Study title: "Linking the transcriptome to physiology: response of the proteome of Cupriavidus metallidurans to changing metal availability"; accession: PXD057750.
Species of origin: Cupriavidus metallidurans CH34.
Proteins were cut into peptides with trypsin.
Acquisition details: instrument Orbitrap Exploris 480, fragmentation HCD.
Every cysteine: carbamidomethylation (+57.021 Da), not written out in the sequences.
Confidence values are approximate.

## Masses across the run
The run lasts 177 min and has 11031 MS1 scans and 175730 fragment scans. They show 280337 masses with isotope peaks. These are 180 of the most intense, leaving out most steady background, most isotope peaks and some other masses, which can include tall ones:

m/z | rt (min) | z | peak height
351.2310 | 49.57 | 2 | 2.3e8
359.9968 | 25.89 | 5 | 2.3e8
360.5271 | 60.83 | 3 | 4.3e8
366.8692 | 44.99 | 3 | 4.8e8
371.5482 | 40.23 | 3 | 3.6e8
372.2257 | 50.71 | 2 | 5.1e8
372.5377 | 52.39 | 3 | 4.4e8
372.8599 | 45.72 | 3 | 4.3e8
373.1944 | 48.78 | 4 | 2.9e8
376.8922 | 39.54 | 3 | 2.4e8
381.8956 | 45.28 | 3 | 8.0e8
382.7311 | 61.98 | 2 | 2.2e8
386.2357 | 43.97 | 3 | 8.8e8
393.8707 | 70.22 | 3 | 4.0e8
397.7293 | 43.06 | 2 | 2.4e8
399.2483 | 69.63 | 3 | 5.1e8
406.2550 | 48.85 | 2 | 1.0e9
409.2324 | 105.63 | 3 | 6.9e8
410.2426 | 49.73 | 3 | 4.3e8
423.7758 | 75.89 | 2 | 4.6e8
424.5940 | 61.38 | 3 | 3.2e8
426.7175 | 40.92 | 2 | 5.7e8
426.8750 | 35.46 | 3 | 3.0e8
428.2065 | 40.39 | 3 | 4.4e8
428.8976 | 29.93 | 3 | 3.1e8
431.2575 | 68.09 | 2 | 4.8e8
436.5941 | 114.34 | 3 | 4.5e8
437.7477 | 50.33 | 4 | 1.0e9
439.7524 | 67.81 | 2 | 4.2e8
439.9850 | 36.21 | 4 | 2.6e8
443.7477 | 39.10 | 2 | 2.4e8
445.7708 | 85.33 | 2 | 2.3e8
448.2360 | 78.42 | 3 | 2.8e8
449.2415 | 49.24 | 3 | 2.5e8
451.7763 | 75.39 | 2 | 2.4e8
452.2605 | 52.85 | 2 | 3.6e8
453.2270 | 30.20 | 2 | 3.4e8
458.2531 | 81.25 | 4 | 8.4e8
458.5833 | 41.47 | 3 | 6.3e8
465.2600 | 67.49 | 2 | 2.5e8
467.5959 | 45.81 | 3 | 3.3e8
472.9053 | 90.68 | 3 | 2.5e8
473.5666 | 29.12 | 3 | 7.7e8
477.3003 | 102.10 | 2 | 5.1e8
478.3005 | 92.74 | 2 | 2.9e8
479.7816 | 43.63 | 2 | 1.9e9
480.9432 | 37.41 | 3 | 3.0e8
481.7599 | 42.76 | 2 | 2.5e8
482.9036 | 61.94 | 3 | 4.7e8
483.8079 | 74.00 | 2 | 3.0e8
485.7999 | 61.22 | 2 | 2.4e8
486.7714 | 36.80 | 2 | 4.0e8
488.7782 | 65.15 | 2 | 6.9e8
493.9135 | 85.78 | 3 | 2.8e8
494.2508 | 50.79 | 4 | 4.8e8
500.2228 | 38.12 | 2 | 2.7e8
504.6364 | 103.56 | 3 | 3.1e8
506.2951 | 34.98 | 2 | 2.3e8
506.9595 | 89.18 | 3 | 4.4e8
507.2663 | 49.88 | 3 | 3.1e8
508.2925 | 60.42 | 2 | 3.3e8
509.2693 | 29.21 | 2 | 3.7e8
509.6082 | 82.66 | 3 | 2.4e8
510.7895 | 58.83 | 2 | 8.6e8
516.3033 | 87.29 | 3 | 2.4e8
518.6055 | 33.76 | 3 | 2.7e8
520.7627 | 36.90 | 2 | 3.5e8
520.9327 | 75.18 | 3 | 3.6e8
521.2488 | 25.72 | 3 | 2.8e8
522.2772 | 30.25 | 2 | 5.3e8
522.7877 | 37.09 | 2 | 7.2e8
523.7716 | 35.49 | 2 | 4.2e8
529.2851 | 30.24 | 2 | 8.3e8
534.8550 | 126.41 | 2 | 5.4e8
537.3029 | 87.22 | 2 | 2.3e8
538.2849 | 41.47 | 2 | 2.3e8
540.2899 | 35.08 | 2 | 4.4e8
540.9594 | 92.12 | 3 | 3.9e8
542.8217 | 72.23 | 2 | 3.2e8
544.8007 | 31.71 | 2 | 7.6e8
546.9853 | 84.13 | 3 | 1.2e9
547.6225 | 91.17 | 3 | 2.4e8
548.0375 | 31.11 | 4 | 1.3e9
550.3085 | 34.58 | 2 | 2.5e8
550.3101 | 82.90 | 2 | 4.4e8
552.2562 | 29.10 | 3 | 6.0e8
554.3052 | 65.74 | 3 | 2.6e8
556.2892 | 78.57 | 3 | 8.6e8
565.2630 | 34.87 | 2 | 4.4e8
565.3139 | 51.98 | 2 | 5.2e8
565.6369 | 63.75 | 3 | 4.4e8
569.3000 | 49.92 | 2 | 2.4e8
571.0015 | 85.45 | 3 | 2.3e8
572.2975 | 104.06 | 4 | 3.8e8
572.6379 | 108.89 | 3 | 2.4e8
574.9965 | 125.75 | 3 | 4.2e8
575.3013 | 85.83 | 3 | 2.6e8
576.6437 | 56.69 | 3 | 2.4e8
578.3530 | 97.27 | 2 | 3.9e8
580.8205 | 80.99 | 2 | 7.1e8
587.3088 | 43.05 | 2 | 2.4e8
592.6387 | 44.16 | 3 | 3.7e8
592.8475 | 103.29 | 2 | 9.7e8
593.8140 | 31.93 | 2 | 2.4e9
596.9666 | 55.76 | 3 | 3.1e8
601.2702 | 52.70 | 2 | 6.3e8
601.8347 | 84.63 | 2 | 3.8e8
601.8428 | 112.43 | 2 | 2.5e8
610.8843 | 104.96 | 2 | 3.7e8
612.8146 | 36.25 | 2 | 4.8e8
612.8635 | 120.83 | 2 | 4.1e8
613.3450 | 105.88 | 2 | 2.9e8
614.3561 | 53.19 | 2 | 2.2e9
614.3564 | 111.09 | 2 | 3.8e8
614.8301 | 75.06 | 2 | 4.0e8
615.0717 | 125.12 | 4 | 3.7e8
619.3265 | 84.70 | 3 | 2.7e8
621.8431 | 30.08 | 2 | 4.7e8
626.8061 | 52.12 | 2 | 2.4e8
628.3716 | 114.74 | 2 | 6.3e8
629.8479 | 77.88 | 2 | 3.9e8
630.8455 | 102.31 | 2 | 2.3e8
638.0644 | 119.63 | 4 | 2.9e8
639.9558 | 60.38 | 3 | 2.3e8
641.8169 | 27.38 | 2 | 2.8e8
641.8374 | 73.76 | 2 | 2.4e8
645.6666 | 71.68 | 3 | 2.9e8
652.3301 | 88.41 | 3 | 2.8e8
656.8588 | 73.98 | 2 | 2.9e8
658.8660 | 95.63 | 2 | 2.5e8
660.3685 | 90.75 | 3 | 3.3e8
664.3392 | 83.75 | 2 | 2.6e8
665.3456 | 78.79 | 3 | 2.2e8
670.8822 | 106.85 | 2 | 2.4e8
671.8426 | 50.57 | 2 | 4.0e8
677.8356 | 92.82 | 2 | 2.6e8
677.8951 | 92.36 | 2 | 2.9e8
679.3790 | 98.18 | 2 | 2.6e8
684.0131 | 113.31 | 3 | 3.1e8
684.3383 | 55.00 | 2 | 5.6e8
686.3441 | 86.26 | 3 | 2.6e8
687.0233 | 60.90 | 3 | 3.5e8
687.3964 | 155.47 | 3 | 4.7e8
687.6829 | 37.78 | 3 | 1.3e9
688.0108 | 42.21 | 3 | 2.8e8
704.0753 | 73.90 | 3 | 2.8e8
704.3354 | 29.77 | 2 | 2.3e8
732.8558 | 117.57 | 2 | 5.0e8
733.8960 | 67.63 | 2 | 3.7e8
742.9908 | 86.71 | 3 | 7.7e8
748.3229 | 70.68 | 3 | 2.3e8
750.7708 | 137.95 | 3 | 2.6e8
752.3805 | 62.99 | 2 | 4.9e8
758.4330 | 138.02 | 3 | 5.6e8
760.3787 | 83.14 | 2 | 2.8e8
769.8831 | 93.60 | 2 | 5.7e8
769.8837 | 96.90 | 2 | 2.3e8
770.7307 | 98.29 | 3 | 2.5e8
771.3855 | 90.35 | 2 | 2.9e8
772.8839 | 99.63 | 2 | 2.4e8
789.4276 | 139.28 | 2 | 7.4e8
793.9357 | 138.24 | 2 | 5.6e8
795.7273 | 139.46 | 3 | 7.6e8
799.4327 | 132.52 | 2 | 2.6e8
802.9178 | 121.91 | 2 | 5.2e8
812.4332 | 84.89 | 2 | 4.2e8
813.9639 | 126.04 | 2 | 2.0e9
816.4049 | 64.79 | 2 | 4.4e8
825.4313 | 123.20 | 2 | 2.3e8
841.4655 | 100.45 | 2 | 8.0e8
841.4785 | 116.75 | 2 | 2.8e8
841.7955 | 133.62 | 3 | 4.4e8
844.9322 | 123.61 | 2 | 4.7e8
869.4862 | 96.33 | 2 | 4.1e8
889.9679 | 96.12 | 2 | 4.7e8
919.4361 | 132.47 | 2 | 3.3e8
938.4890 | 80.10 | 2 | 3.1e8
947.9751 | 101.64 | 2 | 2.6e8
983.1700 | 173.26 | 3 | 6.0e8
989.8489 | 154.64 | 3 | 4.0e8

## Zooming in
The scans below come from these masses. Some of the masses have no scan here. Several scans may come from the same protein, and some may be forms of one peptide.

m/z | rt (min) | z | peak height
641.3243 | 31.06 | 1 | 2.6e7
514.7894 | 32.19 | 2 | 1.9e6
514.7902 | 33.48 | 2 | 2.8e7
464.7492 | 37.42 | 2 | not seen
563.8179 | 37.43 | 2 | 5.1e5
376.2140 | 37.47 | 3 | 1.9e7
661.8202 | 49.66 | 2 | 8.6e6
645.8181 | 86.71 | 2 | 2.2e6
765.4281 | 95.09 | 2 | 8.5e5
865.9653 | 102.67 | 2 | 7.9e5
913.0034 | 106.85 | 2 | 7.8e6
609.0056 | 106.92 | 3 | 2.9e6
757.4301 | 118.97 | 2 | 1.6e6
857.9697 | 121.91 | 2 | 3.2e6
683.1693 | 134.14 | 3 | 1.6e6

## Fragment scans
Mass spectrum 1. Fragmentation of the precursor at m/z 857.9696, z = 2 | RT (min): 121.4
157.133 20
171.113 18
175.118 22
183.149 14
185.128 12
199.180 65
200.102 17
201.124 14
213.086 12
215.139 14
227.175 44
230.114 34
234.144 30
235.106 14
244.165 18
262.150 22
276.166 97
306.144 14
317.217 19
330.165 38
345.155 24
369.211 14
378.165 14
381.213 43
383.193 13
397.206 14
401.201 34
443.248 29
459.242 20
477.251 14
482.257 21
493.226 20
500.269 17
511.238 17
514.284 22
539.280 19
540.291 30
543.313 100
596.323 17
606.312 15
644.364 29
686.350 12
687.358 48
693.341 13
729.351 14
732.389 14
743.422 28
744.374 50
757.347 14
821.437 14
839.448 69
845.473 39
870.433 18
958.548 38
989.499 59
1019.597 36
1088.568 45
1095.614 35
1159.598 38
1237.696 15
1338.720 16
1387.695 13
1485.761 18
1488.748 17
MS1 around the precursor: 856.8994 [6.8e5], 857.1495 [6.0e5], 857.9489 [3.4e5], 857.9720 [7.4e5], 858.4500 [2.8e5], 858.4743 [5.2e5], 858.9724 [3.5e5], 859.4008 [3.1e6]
Shortlist:
- IITDLAVMDVTPEGLK (99%)
Protein: Acetyl-CoA:acetoacetyl-CoA transferase, beta subunit (atoA, Q1LP86)
Peaks accounted for:
199.180	a2
227.175	b2
317.217	y3
330.165	int(ITD)
397.206	int(PEGL)
401.201	int(TDLA)
443.248	b4
543.313	y5
644.364	y6
743.422	y7
989.499	y9
1088.568	y10
1159.598	y11
1387.695	y13
1488.748	y14
Further peaks fit a co-eluting peptide: TQFGWHIIELVDTR (2+, m/z 857.95): y1 175.118, b2 230.114, y2 276.166, y6 732.389, y7 845.473, y8 958.548, y9 1095.614, y11 1338.720

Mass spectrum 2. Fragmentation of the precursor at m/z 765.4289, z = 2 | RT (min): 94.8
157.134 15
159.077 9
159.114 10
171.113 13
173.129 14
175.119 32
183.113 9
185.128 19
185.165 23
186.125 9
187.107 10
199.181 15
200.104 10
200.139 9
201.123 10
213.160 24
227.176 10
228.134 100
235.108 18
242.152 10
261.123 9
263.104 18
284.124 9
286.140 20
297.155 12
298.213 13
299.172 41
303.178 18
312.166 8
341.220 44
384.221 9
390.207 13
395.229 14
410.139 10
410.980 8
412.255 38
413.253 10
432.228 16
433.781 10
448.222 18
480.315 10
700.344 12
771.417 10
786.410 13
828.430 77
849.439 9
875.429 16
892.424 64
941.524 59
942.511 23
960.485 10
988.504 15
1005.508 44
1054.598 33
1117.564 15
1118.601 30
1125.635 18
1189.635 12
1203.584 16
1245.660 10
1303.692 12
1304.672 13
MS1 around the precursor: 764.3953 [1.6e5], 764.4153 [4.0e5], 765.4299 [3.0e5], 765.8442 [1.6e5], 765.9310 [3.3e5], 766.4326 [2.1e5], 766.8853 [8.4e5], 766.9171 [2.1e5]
Shortlist:
- INLAILGAM(ox)QVSQR (99%)
Protein: Acetyl-CoA:acetoacetyl-CoA transferase, beta subunit (atoA, Q1LP86)
Peaks accounted for:
175.119	y1
200.139	a2
228.134	b2
242.152	int(LGA)
298.213	int(LAI)
299.172	int(NLA)
303.178	y2
341.220	b3
390.207	y3
395.229	b4-NH3
412.255	b4
828.430	y8-CH4SO
892.424	y8
1005.508	y9
1054.598	y10-CH4SO
1118.601	y10
1125.635	y11-CH4SO
1189.635	y11

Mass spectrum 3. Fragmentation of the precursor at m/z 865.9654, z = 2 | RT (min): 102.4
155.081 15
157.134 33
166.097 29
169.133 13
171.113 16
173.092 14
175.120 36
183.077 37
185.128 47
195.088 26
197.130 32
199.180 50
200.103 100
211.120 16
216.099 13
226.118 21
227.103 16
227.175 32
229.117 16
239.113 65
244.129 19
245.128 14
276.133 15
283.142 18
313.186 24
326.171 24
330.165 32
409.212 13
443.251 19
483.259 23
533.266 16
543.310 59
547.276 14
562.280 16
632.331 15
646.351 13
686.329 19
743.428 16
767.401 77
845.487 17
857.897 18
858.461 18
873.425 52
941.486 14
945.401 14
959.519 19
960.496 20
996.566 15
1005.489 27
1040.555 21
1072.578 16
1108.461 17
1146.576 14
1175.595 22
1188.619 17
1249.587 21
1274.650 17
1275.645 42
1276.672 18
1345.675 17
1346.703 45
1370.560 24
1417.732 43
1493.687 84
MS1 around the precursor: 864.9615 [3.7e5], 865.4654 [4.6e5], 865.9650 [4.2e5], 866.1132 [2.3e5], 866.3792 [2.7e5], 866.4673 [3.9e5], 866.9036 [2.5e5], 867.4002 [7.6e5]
Compared with scan 1, the neutral mass is about 15.99 Da heavier. Recurring here: scan 1's b2, b4, y5 and y7. Moved by the same mass: scan 1's y9 to 1005.489, y11 to 1175.595.
Shortlist:
- IITDLAVM(ox)DVTPEGLK (90%)
Protein: Acetyl-CoA:acetoacetyl-CoA transferase, beta subunit (atoA, Q1LP86)
Peaks accounted for:
199.180	a2
227.175	b2
443.251	b4
543.310	y5
743.428	y7
858.461	y8
941.486	y9-CH4SO
1005.489	y9
1040.555	y10-CH4SO
1175.595	y11
1188.619	b11

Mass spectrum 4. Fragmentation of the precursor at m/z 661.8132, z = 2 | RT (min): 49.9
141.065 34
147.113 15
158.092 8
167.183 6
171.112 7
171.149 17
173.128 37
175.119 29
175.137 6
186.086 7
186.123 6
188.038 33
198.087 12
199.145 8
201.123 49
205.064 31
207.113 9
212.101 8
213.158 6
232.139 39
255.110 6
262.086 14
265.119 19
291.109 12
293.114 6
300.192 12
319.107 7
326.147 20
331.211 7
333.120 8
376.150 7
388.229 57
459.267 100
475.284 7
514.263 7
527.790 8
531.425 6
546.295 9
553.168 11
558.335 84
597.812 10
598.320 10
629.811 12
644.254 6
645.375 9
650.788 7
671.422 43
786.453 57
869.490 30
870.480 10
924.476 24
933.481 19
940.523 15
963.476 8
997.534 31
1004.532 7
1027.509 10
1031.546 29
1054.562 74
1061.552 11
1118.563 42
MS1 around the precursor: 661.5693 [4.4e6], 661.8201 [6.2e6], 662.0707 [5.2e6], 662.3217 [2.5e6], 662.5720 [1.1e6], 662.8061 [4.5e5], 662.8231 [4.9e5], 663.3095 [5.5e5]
Shortlist:
- GM(ox)GGAM(ox)DLVAGVGR (99%)
Protein: Acetyl-CoA:acetoacetyl-CoA transferase, beta subunit (atoA, Q1LP86)
Peaks accounted for:
141.065	b2-CH4SO
158.092	y1-NH3
171.112	int(VA)
175.119	y1
186.086	int(GGA)
198.087	b3-CH4SO
205.064	b2
213.158	int(LV)
232.139	y2
255.110	b4-CH4SO
262.086	b3
319.107	b4
326.147	b5-CH4SO
331.211	y3
333.120	int(M(ox)GGA)
388.229	y4
459.267	y5
558.335	y6
629.811	parent-CH4SO 2+
671.422	y7
786.453	y8
869.490	y9-CH4SO
933.481	y9
940.523	y10-CH4SO
1004.532	y10
1054.562	y12-CH4SO
1061.552	y11
1118.563	y12

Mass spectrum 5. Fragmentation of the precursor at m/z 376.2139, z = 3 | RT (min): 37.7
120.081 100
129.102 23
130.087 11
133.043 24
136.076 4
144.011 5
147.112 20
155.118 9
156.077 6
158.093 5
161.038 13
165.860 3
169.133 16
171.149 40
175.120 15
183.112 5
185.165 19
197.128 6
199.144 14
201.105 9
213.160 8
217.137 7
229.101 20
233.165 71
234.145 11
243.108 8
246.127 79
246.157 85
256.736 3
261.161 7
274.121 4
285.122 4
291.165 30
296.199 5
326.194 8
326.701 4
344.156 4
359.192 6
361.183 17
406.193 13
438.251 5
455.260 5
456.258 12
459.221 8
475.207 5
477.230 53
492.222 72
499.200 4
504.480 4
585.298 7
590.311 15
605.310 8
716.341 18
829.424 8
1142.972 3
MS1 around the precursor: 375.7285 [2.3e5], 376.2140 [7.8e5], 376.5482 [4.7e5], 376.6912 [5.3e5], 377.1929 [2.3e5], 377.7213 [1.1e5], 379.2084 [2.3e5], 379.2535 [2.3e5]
Shortlist:
- VVVLMEHTAK (90%)
Protein: Acetyl-CoA:acetoacetyl-CoA transferase, beta subunit (atoA, Q1LP86)
Peaks accounted for:
129.102	y1-H2O
130.087	y1-NH3
147.112	y1
171.149	a2
199.144	b2
438.251	y4-H2O
456.258	y4
585.298	y5
716.341	y6
829.424	y7

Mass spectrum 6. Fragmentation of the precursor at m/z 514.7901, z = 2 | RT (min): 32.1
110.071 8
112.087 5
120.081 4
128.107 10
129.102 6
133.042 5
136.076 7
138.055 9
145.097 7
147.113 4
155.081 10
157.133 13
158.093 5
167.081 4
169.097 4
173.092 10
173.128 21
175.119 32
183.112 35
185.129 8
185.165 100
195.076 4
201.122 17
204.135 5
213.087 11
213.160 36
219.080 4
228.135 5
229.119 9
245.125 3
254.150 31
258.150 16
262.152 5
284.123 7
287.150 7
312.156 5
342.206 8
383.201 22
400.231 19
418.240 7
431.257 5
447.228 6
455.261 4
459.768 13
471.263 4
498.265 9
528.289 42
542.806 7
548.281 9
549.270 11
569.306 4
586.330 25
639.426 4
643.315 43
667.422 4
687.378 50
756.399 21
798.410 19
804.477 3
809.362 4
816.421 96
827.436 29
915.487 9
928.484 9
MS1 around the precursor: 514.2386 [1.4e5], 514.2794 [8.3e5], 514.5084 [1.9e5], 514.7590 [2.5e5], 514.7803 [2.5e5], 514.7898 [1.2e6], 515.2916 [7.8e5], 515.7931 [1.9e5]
Shortlist:
- LVETAPGVSR (99%)
Protein: Acetyl-CoA:acetoacetyl-CoA transferase, beta subunit (atoA, Q1LP86)
Peaks accounted for:
112.087	immonium R-NH3
145.097	int(TA-CO)
155.081	int(PG)
158.093	y1-NH3
169.097	int(AP)
173.092	int(TA)
175.119	y1
185.165	a2
213.160	b2
229.119	int(VE)
245.125	y2-NH3
254.150	int(PGV)
258.150	y5 2+
262.152	y2
342.206	b3
400.231	y4-H2O
418.240	y4
498.265	y5-NH3
569.306	y6-NH3
586.330	y6
687.378	y7
798.410	y8-H2O
816.421	y8
915.487	y9
Further peaks fit a co-eluting peptide: VTALDGAPGAR (2+, m/z 514.28): b2 201.122, y5 471.263, y6 528.289, y7 643.315, y8 756.399, y9 827.436, y10 928.484

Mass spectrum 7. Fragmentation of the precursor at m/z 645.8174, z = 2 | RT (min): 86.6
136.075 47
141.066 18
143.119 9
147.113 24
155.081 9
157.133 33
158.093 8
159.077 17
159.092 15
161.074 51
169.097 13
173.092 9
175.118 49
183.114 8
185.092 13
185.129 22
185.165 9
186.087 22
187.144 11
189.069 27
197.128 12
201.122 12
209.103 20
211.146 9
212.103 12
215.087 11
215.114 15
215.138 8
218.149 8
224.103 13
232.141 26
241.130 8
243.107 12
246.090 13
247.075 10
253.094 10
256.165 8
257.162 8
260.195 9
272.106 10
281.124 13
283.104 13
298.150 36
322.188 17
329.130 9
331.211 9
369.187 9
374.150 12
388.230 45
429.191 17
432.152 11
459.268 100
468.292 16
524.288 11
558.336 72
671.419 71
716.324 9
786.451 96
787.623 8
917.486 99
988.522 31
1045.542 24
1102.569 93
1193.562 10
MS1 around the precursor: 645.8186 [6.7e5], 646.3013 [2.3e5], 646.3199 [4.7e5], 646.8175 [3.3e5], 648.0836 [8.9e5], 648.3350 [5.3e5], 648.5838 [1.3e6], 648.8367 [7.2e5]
Compared with scan 4, the neutral mass is about 31.99 Da lighter. Shared peaks include that scan's y1, y2, y3, y4, y5, y6, y7 and y8.
Shortlist:
- GMGGAMDLVAGVGR (99%)
Protein: Acetyl-CoA:acetoacetyl-CoA transferase, beta subunit (atoA, Q1LP86)
Peaks accounted for:
158.093	y1-NH3
161.074	a2
175.118	y1
186.087	int(GGA)
189.069	b2
215.114	y2-NH3
232.141	y2
246.090	b3
247.075	int(MD)
331.211	y3
374.150	b5
388.230	y4
459.268	y5
558.336	y6
671.419	y7
786.451	y8
917.486	y9
988.522	y10
1045.542	y11
1102.569	y12

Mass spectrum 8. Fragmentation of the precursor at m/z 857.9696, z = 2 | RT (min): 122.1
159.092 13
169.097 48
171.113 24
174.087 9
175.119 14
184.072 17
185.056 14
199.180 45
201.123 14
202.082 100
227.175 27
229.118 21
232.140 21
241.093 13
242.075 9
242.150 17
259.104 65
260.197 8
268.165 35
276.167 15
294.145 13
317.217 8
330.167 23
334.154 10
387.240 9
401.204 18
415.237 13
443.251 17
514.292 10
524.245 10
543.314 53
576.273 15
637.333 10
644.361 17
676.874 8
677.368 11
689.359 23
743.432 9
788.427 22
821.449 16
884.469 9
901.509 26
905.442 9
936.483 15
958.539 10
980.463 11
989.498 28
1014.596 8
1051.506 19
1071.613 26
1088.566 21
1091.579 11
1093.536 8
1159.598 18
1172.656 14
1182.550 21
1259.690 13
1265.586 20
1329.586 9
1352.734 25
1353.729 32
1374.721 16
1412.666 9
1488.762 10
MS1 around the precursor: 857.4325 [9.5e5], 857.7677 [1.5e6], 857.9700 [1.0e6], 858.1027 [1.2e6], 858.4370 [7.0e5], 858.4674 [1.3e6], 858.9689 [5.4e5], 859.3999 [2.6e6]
The same precursor as scan 1. Shared peaks include scan 1's y3, y5, y6, y7, y9, y10, y11 and y14.
Shortlist:
- IITDLAVMDVTPEGLK (99%)
Protein: Acetyl-CoA:acetoacetyl-CoA transferase, beta subunit (atoA, Q1LP86)
Peaks accounted for:
199.180	a2
227.175	b2
260.197	y2
317.217	y3
330.167	int(ITD)
401.204	int(TDLA)
415.237	int(LAVM)
443.251	b4
543.314	y5
644.361	y6
743.432	y7
989.498	y9
1088.566	y10
1159.598	y11
1488.762	y14

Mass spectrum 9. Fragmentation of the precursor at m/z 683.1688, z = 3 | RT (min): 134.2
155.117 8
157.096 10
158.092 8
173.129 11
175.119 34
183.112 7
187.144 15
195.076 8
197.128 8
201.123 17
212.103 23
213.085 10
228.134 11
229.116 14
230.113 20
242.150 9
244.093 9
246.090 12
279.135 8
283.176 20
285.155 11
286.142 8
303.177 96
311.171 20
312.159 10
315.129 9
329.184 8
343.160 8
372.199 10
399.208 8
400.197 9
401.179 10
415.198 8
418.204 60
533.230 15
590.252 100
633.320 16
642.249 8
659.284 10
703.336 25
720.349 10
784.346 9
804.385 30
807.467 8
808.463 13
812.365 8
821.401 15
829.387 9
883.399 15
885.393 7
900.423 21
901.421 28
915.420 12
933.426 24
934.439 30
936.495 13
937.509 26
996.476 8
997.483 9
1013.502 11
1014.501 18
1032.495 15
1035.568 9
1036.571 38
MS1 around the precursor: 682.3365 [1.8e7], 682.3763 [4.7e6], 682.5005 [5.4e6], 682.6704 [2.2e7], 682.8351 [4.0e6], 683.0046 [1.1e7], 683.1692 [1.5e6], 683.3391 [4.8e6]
Shortlist: no reliable match

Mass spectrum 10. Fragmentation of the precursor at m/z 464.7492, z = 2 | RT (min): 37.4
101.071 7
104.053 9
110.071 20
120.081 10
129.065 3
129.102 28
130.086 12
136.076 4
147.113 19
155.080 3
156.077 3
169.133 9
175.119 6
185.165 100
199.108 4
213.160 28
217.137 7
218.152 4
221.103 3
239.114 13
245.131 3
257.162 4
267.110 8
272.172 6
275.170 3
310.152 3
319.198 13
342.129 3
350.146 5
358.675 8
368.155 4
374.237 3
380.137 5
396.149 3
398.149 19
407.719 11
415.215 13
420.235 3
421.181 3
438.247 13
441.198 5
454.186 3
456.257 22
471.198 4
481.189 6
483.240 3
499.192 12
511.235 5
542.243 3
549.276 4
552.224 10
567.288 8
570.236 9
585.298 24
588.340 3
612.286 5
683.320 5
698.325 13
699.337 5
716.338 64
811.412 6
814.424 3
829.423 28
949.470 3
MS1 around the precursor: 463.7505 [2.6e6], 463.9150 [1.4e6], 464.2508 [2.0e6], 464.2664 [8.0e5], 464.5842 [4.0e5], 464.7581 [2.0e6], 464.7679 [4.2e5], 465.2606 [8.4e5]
Relative to scan 5, this peptide measures about 198.14 Da lighter. The peaks in common include that scan's y1, y4, y5, y6 and y7.
Shortlist:
- VLMEHTAK (99%)
Protein: Acetyl-CoA:acetoacetyl-CoA transferase, beta subunit (atoA, Q1LP86)
Peaks accounted for:
104.053	immonium M
110.071	immonium H
129.102	y1-H2O
130.086	y1-NH3
147.113	y1
185.165	a2
213.160	b2
217.137	int(LM-CO)
218.152	y2
221.103	int(HT-H2O)
239.114	int(HT)
245.131	int(LM)
267.110	int(EH)
310.152	int(HTA)
319.198	y3
350.146	int(EHT-H2O)
358.675	y6 2+
368.155	int(EHT)
380.137	int(MEH-H2O)
398.149	int(MEH)
415.215	y7 2+
438.247	y4-H2O
456.257	y4
511.235	int(LMEH)
567.288	y5-H2O
585.298	y5
698.325	y6-H2O
716.338	y6
811.412	y7-H2O
829.423	y7

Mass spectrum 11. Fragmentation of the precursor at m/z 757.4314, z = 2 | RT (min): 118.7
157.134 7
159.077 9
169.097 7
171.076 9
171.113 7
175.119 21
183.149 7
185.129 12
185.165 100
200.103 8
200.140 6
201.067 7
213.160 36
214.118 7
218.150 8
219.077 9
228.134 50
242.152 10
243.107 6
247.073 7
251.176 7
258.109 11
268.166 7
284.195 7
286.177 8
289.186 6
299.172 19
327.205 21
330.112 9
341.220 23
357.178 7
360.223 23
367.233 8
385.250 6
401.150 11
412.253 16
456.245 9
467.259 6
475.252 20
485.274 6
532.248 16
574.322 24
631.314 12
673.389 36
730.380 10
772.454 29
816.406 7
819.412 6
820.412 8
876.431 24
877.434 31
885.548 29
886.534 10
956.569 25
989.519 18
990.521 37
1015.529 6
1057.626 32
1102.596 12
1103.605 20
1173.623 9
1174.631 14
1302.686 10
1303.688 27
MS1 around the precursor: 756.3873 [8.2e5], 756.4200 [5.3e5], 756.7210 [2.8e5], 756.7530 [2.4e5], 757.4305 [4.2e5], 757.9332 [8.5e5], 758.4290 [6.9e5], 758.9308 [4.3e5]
Relative to scan 2, the neutral mass is about 15.99 Da lighter. Shared peaks include that scan's b2, b3, b4 and y1. Moved by the same mass: that scan's y8 to 876.431, y9 to 989.519, y10 to 1102.596, y11 to 1173.623.
Shortlist:
- INLAILGAMQVSQR (99%)
Protein: Acetyl-CoA:acetoacetyl-CoA transferase, beta subunit (atoA, Q1LP86)
Peaks accounted for:
175.119	y1
200.140	a2
228.134	b2
341.220	b3
412.253	b4
730.380	y6-H2O
819.412	y7
876.431	y8
989.519	y9
1102.596	y10
1173.623	y11

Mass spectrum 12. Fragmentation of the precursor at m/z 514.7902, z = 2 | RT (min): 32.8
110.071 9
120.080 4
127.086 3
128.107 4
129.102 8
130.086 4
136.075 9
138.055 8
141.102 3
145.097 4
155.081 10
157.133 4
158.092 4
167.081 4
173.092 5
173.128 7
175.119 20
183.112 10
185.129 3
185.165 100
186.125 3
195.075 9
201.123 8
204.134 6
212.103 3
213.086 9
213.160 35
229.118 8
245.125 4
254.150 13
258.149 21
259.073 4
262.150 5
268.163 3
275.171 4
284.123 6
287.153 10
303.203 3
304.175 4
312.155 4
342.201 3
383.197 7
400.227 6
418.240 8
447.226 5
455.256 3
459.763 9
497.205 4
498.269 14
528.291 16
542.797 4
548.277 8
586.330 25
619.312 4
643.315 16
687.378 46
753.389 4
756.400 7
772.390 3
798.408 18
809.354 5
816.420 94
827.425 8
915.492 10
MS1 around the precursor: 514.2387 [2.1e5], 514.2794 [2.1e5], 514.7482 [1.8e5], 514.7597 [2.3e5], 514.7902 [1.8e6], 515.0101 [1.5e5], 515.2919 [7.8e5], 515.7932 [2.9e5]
The same precursor as scan 6. Shared peaks include scan 6's y1, y2, y4, y5 2+, y6, y7, y8 and y9.
Shortlist:
- LVETAPGVSR (99%)
Protein: Acetyl-CoA:acetoacetyl-CoA transferase, beta subunit (atoA, Q1LP86)
Peaks accounted for:
127.086	int(PG-CO)
145.097	int(TA-CO)
155.081	int(PG)
158.092	y1-NH3
173.092	int(TA)
175.119	y1
185.165	a2
201.123	int(VE-CO)
213.160	b2
229.118	int(VE)
245.125	y2-NH3
254.150	int(PGV)
258.149	y5 2+
262.150	y2
342.201	b3
400.227	y4-H2O
418.240	y4
498.269	y5-NH3
586.330	y6
687.378	y7
798.408	y8-H2O
816.420	y8
915.492	y9

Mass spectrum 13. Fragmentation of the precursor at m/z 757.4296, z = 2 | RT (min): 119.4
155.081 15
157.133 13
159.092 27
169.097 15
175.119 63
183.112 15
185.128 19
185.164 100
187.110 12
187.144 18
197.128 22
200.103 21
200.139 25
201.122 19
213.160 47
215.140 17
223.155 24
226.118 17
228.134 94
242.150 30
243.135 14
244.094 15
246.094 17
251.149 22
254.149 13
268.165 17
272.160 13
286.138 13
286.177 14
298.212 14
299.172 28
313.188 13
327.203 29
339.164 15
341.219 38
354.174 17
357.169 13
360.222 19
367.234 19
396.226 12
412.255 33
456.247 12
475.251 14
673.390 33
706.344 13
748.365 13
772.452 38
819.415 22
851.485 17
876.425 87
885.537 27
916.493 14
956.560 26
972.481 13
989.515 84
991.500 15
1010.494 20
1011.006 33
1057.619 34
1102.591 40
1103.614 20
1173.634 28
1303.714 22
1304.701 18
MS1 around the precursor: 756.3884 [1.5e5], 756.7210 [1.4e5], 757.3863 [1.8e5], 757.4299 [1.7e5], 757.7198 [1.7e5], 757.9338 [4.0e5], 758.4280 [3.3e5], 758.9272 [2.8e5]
The same precursor as scan 11. The peaks in common include that scan's b3, b4, y1, y7, y8, y9, y10 and y11.
Shortlist:
- INLAILGAMQVSQR (99%)
Protein: Acetyl-CoA:acetoacetyl-CoA transferase, beta subunit (atoA, Q1LP86)
Peaks accounted for:
175.119	y1
200.139	a2
228.134	b2
242.150	int(LGA)
298.212	int(LAI)
299.172	int(NLA)
341.219	b3
412.255	b4
748.365	y6
819.415	y7
876.425	y8
972.481	y9-NH3
989.515	y9
1102.591	y10
1173.634	y11

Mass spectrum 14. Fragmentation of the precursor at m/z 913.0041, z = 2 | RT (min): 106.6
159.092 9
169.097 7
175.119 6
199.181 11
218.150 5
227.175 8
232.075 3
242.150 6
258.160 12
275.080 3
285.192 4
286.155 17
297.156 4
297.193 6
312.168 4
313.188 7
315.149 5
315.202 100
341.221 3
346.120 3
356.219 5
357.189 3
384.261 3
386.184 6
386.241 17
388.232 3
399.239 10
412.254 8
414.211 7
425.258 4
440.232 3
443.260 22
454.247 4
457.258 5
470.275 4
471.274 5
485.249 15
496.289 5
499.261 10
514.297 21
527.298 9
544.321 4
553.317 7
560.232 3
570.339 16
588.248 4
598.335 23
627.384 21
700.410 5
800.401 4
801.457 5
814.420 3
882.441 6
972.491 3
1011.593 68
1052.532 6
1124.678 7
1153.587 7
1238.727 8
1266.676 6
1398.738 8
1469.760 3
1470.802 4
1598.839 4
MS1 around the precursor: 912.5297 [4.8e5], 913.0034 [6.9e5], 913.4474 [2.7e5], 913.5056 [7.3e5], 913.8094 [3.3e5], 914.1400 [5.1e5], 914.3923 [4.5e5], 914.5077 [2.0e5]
Shortlist:
- ILEACNLPLTGVGVVNR (99%)
Protein: Acetyl-CoA:acetoacetyl-CoA transferase, beta subunit (atoA, Q1LP86)
Peaks accounted for:
175.119	y1
199.181	a2
227.175	b2
313.188	int(VVN)
346.120	int(ACN)
356.219	b3
388.232	y3
470.275	y4-NH3
527.298	y5-NH3
544.321	y5
700.410	y7
801.457	y8
814.420	b7
1011.593	y10
1124.678	y11
1238.727	y12
1398.738	y13
1598.839	y15

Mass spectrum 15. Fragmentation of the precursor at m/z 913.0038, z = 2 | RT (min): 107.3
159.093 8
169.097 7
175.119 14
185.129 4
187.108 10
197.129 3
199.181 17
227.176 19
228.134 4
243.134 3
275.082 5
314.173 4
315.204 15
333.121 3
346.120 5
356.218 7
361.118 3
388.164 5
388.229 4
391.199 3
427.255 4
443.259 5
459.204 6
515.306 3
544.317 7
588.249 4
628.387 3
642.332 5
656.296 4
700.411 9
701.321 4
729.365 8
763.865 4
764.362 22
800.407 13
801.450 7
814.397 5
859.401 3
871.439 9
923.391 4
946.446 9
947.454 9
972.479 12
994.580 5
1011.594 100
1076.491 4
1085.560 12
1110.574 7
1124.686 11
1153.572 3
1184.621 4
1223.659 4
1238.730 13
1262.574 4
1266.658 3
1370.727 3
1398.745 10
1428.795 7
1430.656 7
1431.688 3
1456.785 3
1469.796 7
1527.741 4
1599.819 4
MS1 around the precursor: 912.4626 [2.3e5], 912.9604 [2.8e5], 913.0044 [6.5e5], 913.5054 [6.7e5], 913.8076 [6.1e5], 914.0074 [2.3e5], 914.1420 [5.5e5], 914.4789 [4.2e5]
The same precursor as scan 14. The peaks in common include scan 14's y3, y5, y7, y8, y10, y11, y12 and y13.
Shortlist:
- ILEACNLPLTGVGVVNR (99%)
Protein: Acetyl-CoA:acetoacetyl-CoA transferase, beta subunit (atoA, Q1LP86)
Peaks accounted for:
175.119	y1
199.181	a2
227.176	b2
243.134	int(LE)
275.082	int(CN)
314.173	int(LEA)
346.120	int(ACN)
356.218	b3
361.118	int(EAC)
388.164	int(CNL)
388.229	y3
427.255	b4
459.204	int(ACNL)
544.317	y5
700.411	y7
701.321	b6
801.450	y8
814.397	b7
994.580	y10-NH3
1011.594	y10
1124.686	y11
1238.730	y12
1398.745	y13
1469.796	y14
Further peaks fit a co-eluting peptide: AGVKPDQVSEVIM(ox)GQVLTAASGQNPAR (3+, m/z 913.81): b3 228.134, y6 642.332, y7 729.365, y8 800.407, y9 871.439, y10 972.479, b11 1110.574, b12 1223.659

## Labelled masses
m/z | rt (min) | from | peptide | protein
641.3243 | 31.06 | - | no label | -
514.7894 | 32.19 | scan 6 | LVETAPGVSR | atoA
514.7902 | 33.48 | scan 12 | LVETAPGVSR | atoA
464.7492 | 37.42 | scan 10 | VLMEHTAK | atoA
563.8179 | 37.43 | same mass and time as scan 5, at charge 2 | VVVLMEHTAK | atoA
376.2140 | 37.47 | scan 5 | VVVLMEHTAK | atoA
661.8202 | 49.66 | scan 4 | GM(ox)GGAM(ox)DLVAGVGR | atoA
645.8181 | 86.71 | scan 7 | GMGGAMDLVAGVGR | atoA
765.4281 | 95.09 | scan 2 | INLAILGAM(ox)QVSQR | atoA
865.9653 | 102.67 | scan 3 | IITDLAVM(ox)DVTPEGLK | atoA
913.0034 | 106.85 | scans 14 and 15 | ILEACNLPLTGVGVVNR | atoA
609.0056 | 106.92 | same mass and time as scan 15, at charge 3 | ILEACNLPLTGVGVVNR | atoA
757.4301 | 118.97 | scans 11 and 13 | INLAILGAMQVSQR | atoA
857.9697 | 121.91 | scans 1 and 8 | IITDLAVMDVTPEGLK | atoA
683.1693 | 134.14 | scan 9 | no label | -

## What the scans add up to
- Scans 1, 2, 3, 4, 5, 6, 7, 8, 10, 11, 12, 13, 14 and 15: 7 peptides of Acetyl-CoA:acetoacetyl-CoA transferase, beta subunit (atoA, Q1LP86). These scans cover residues 97-110, 125-148 and 158-200 of its 212 residues.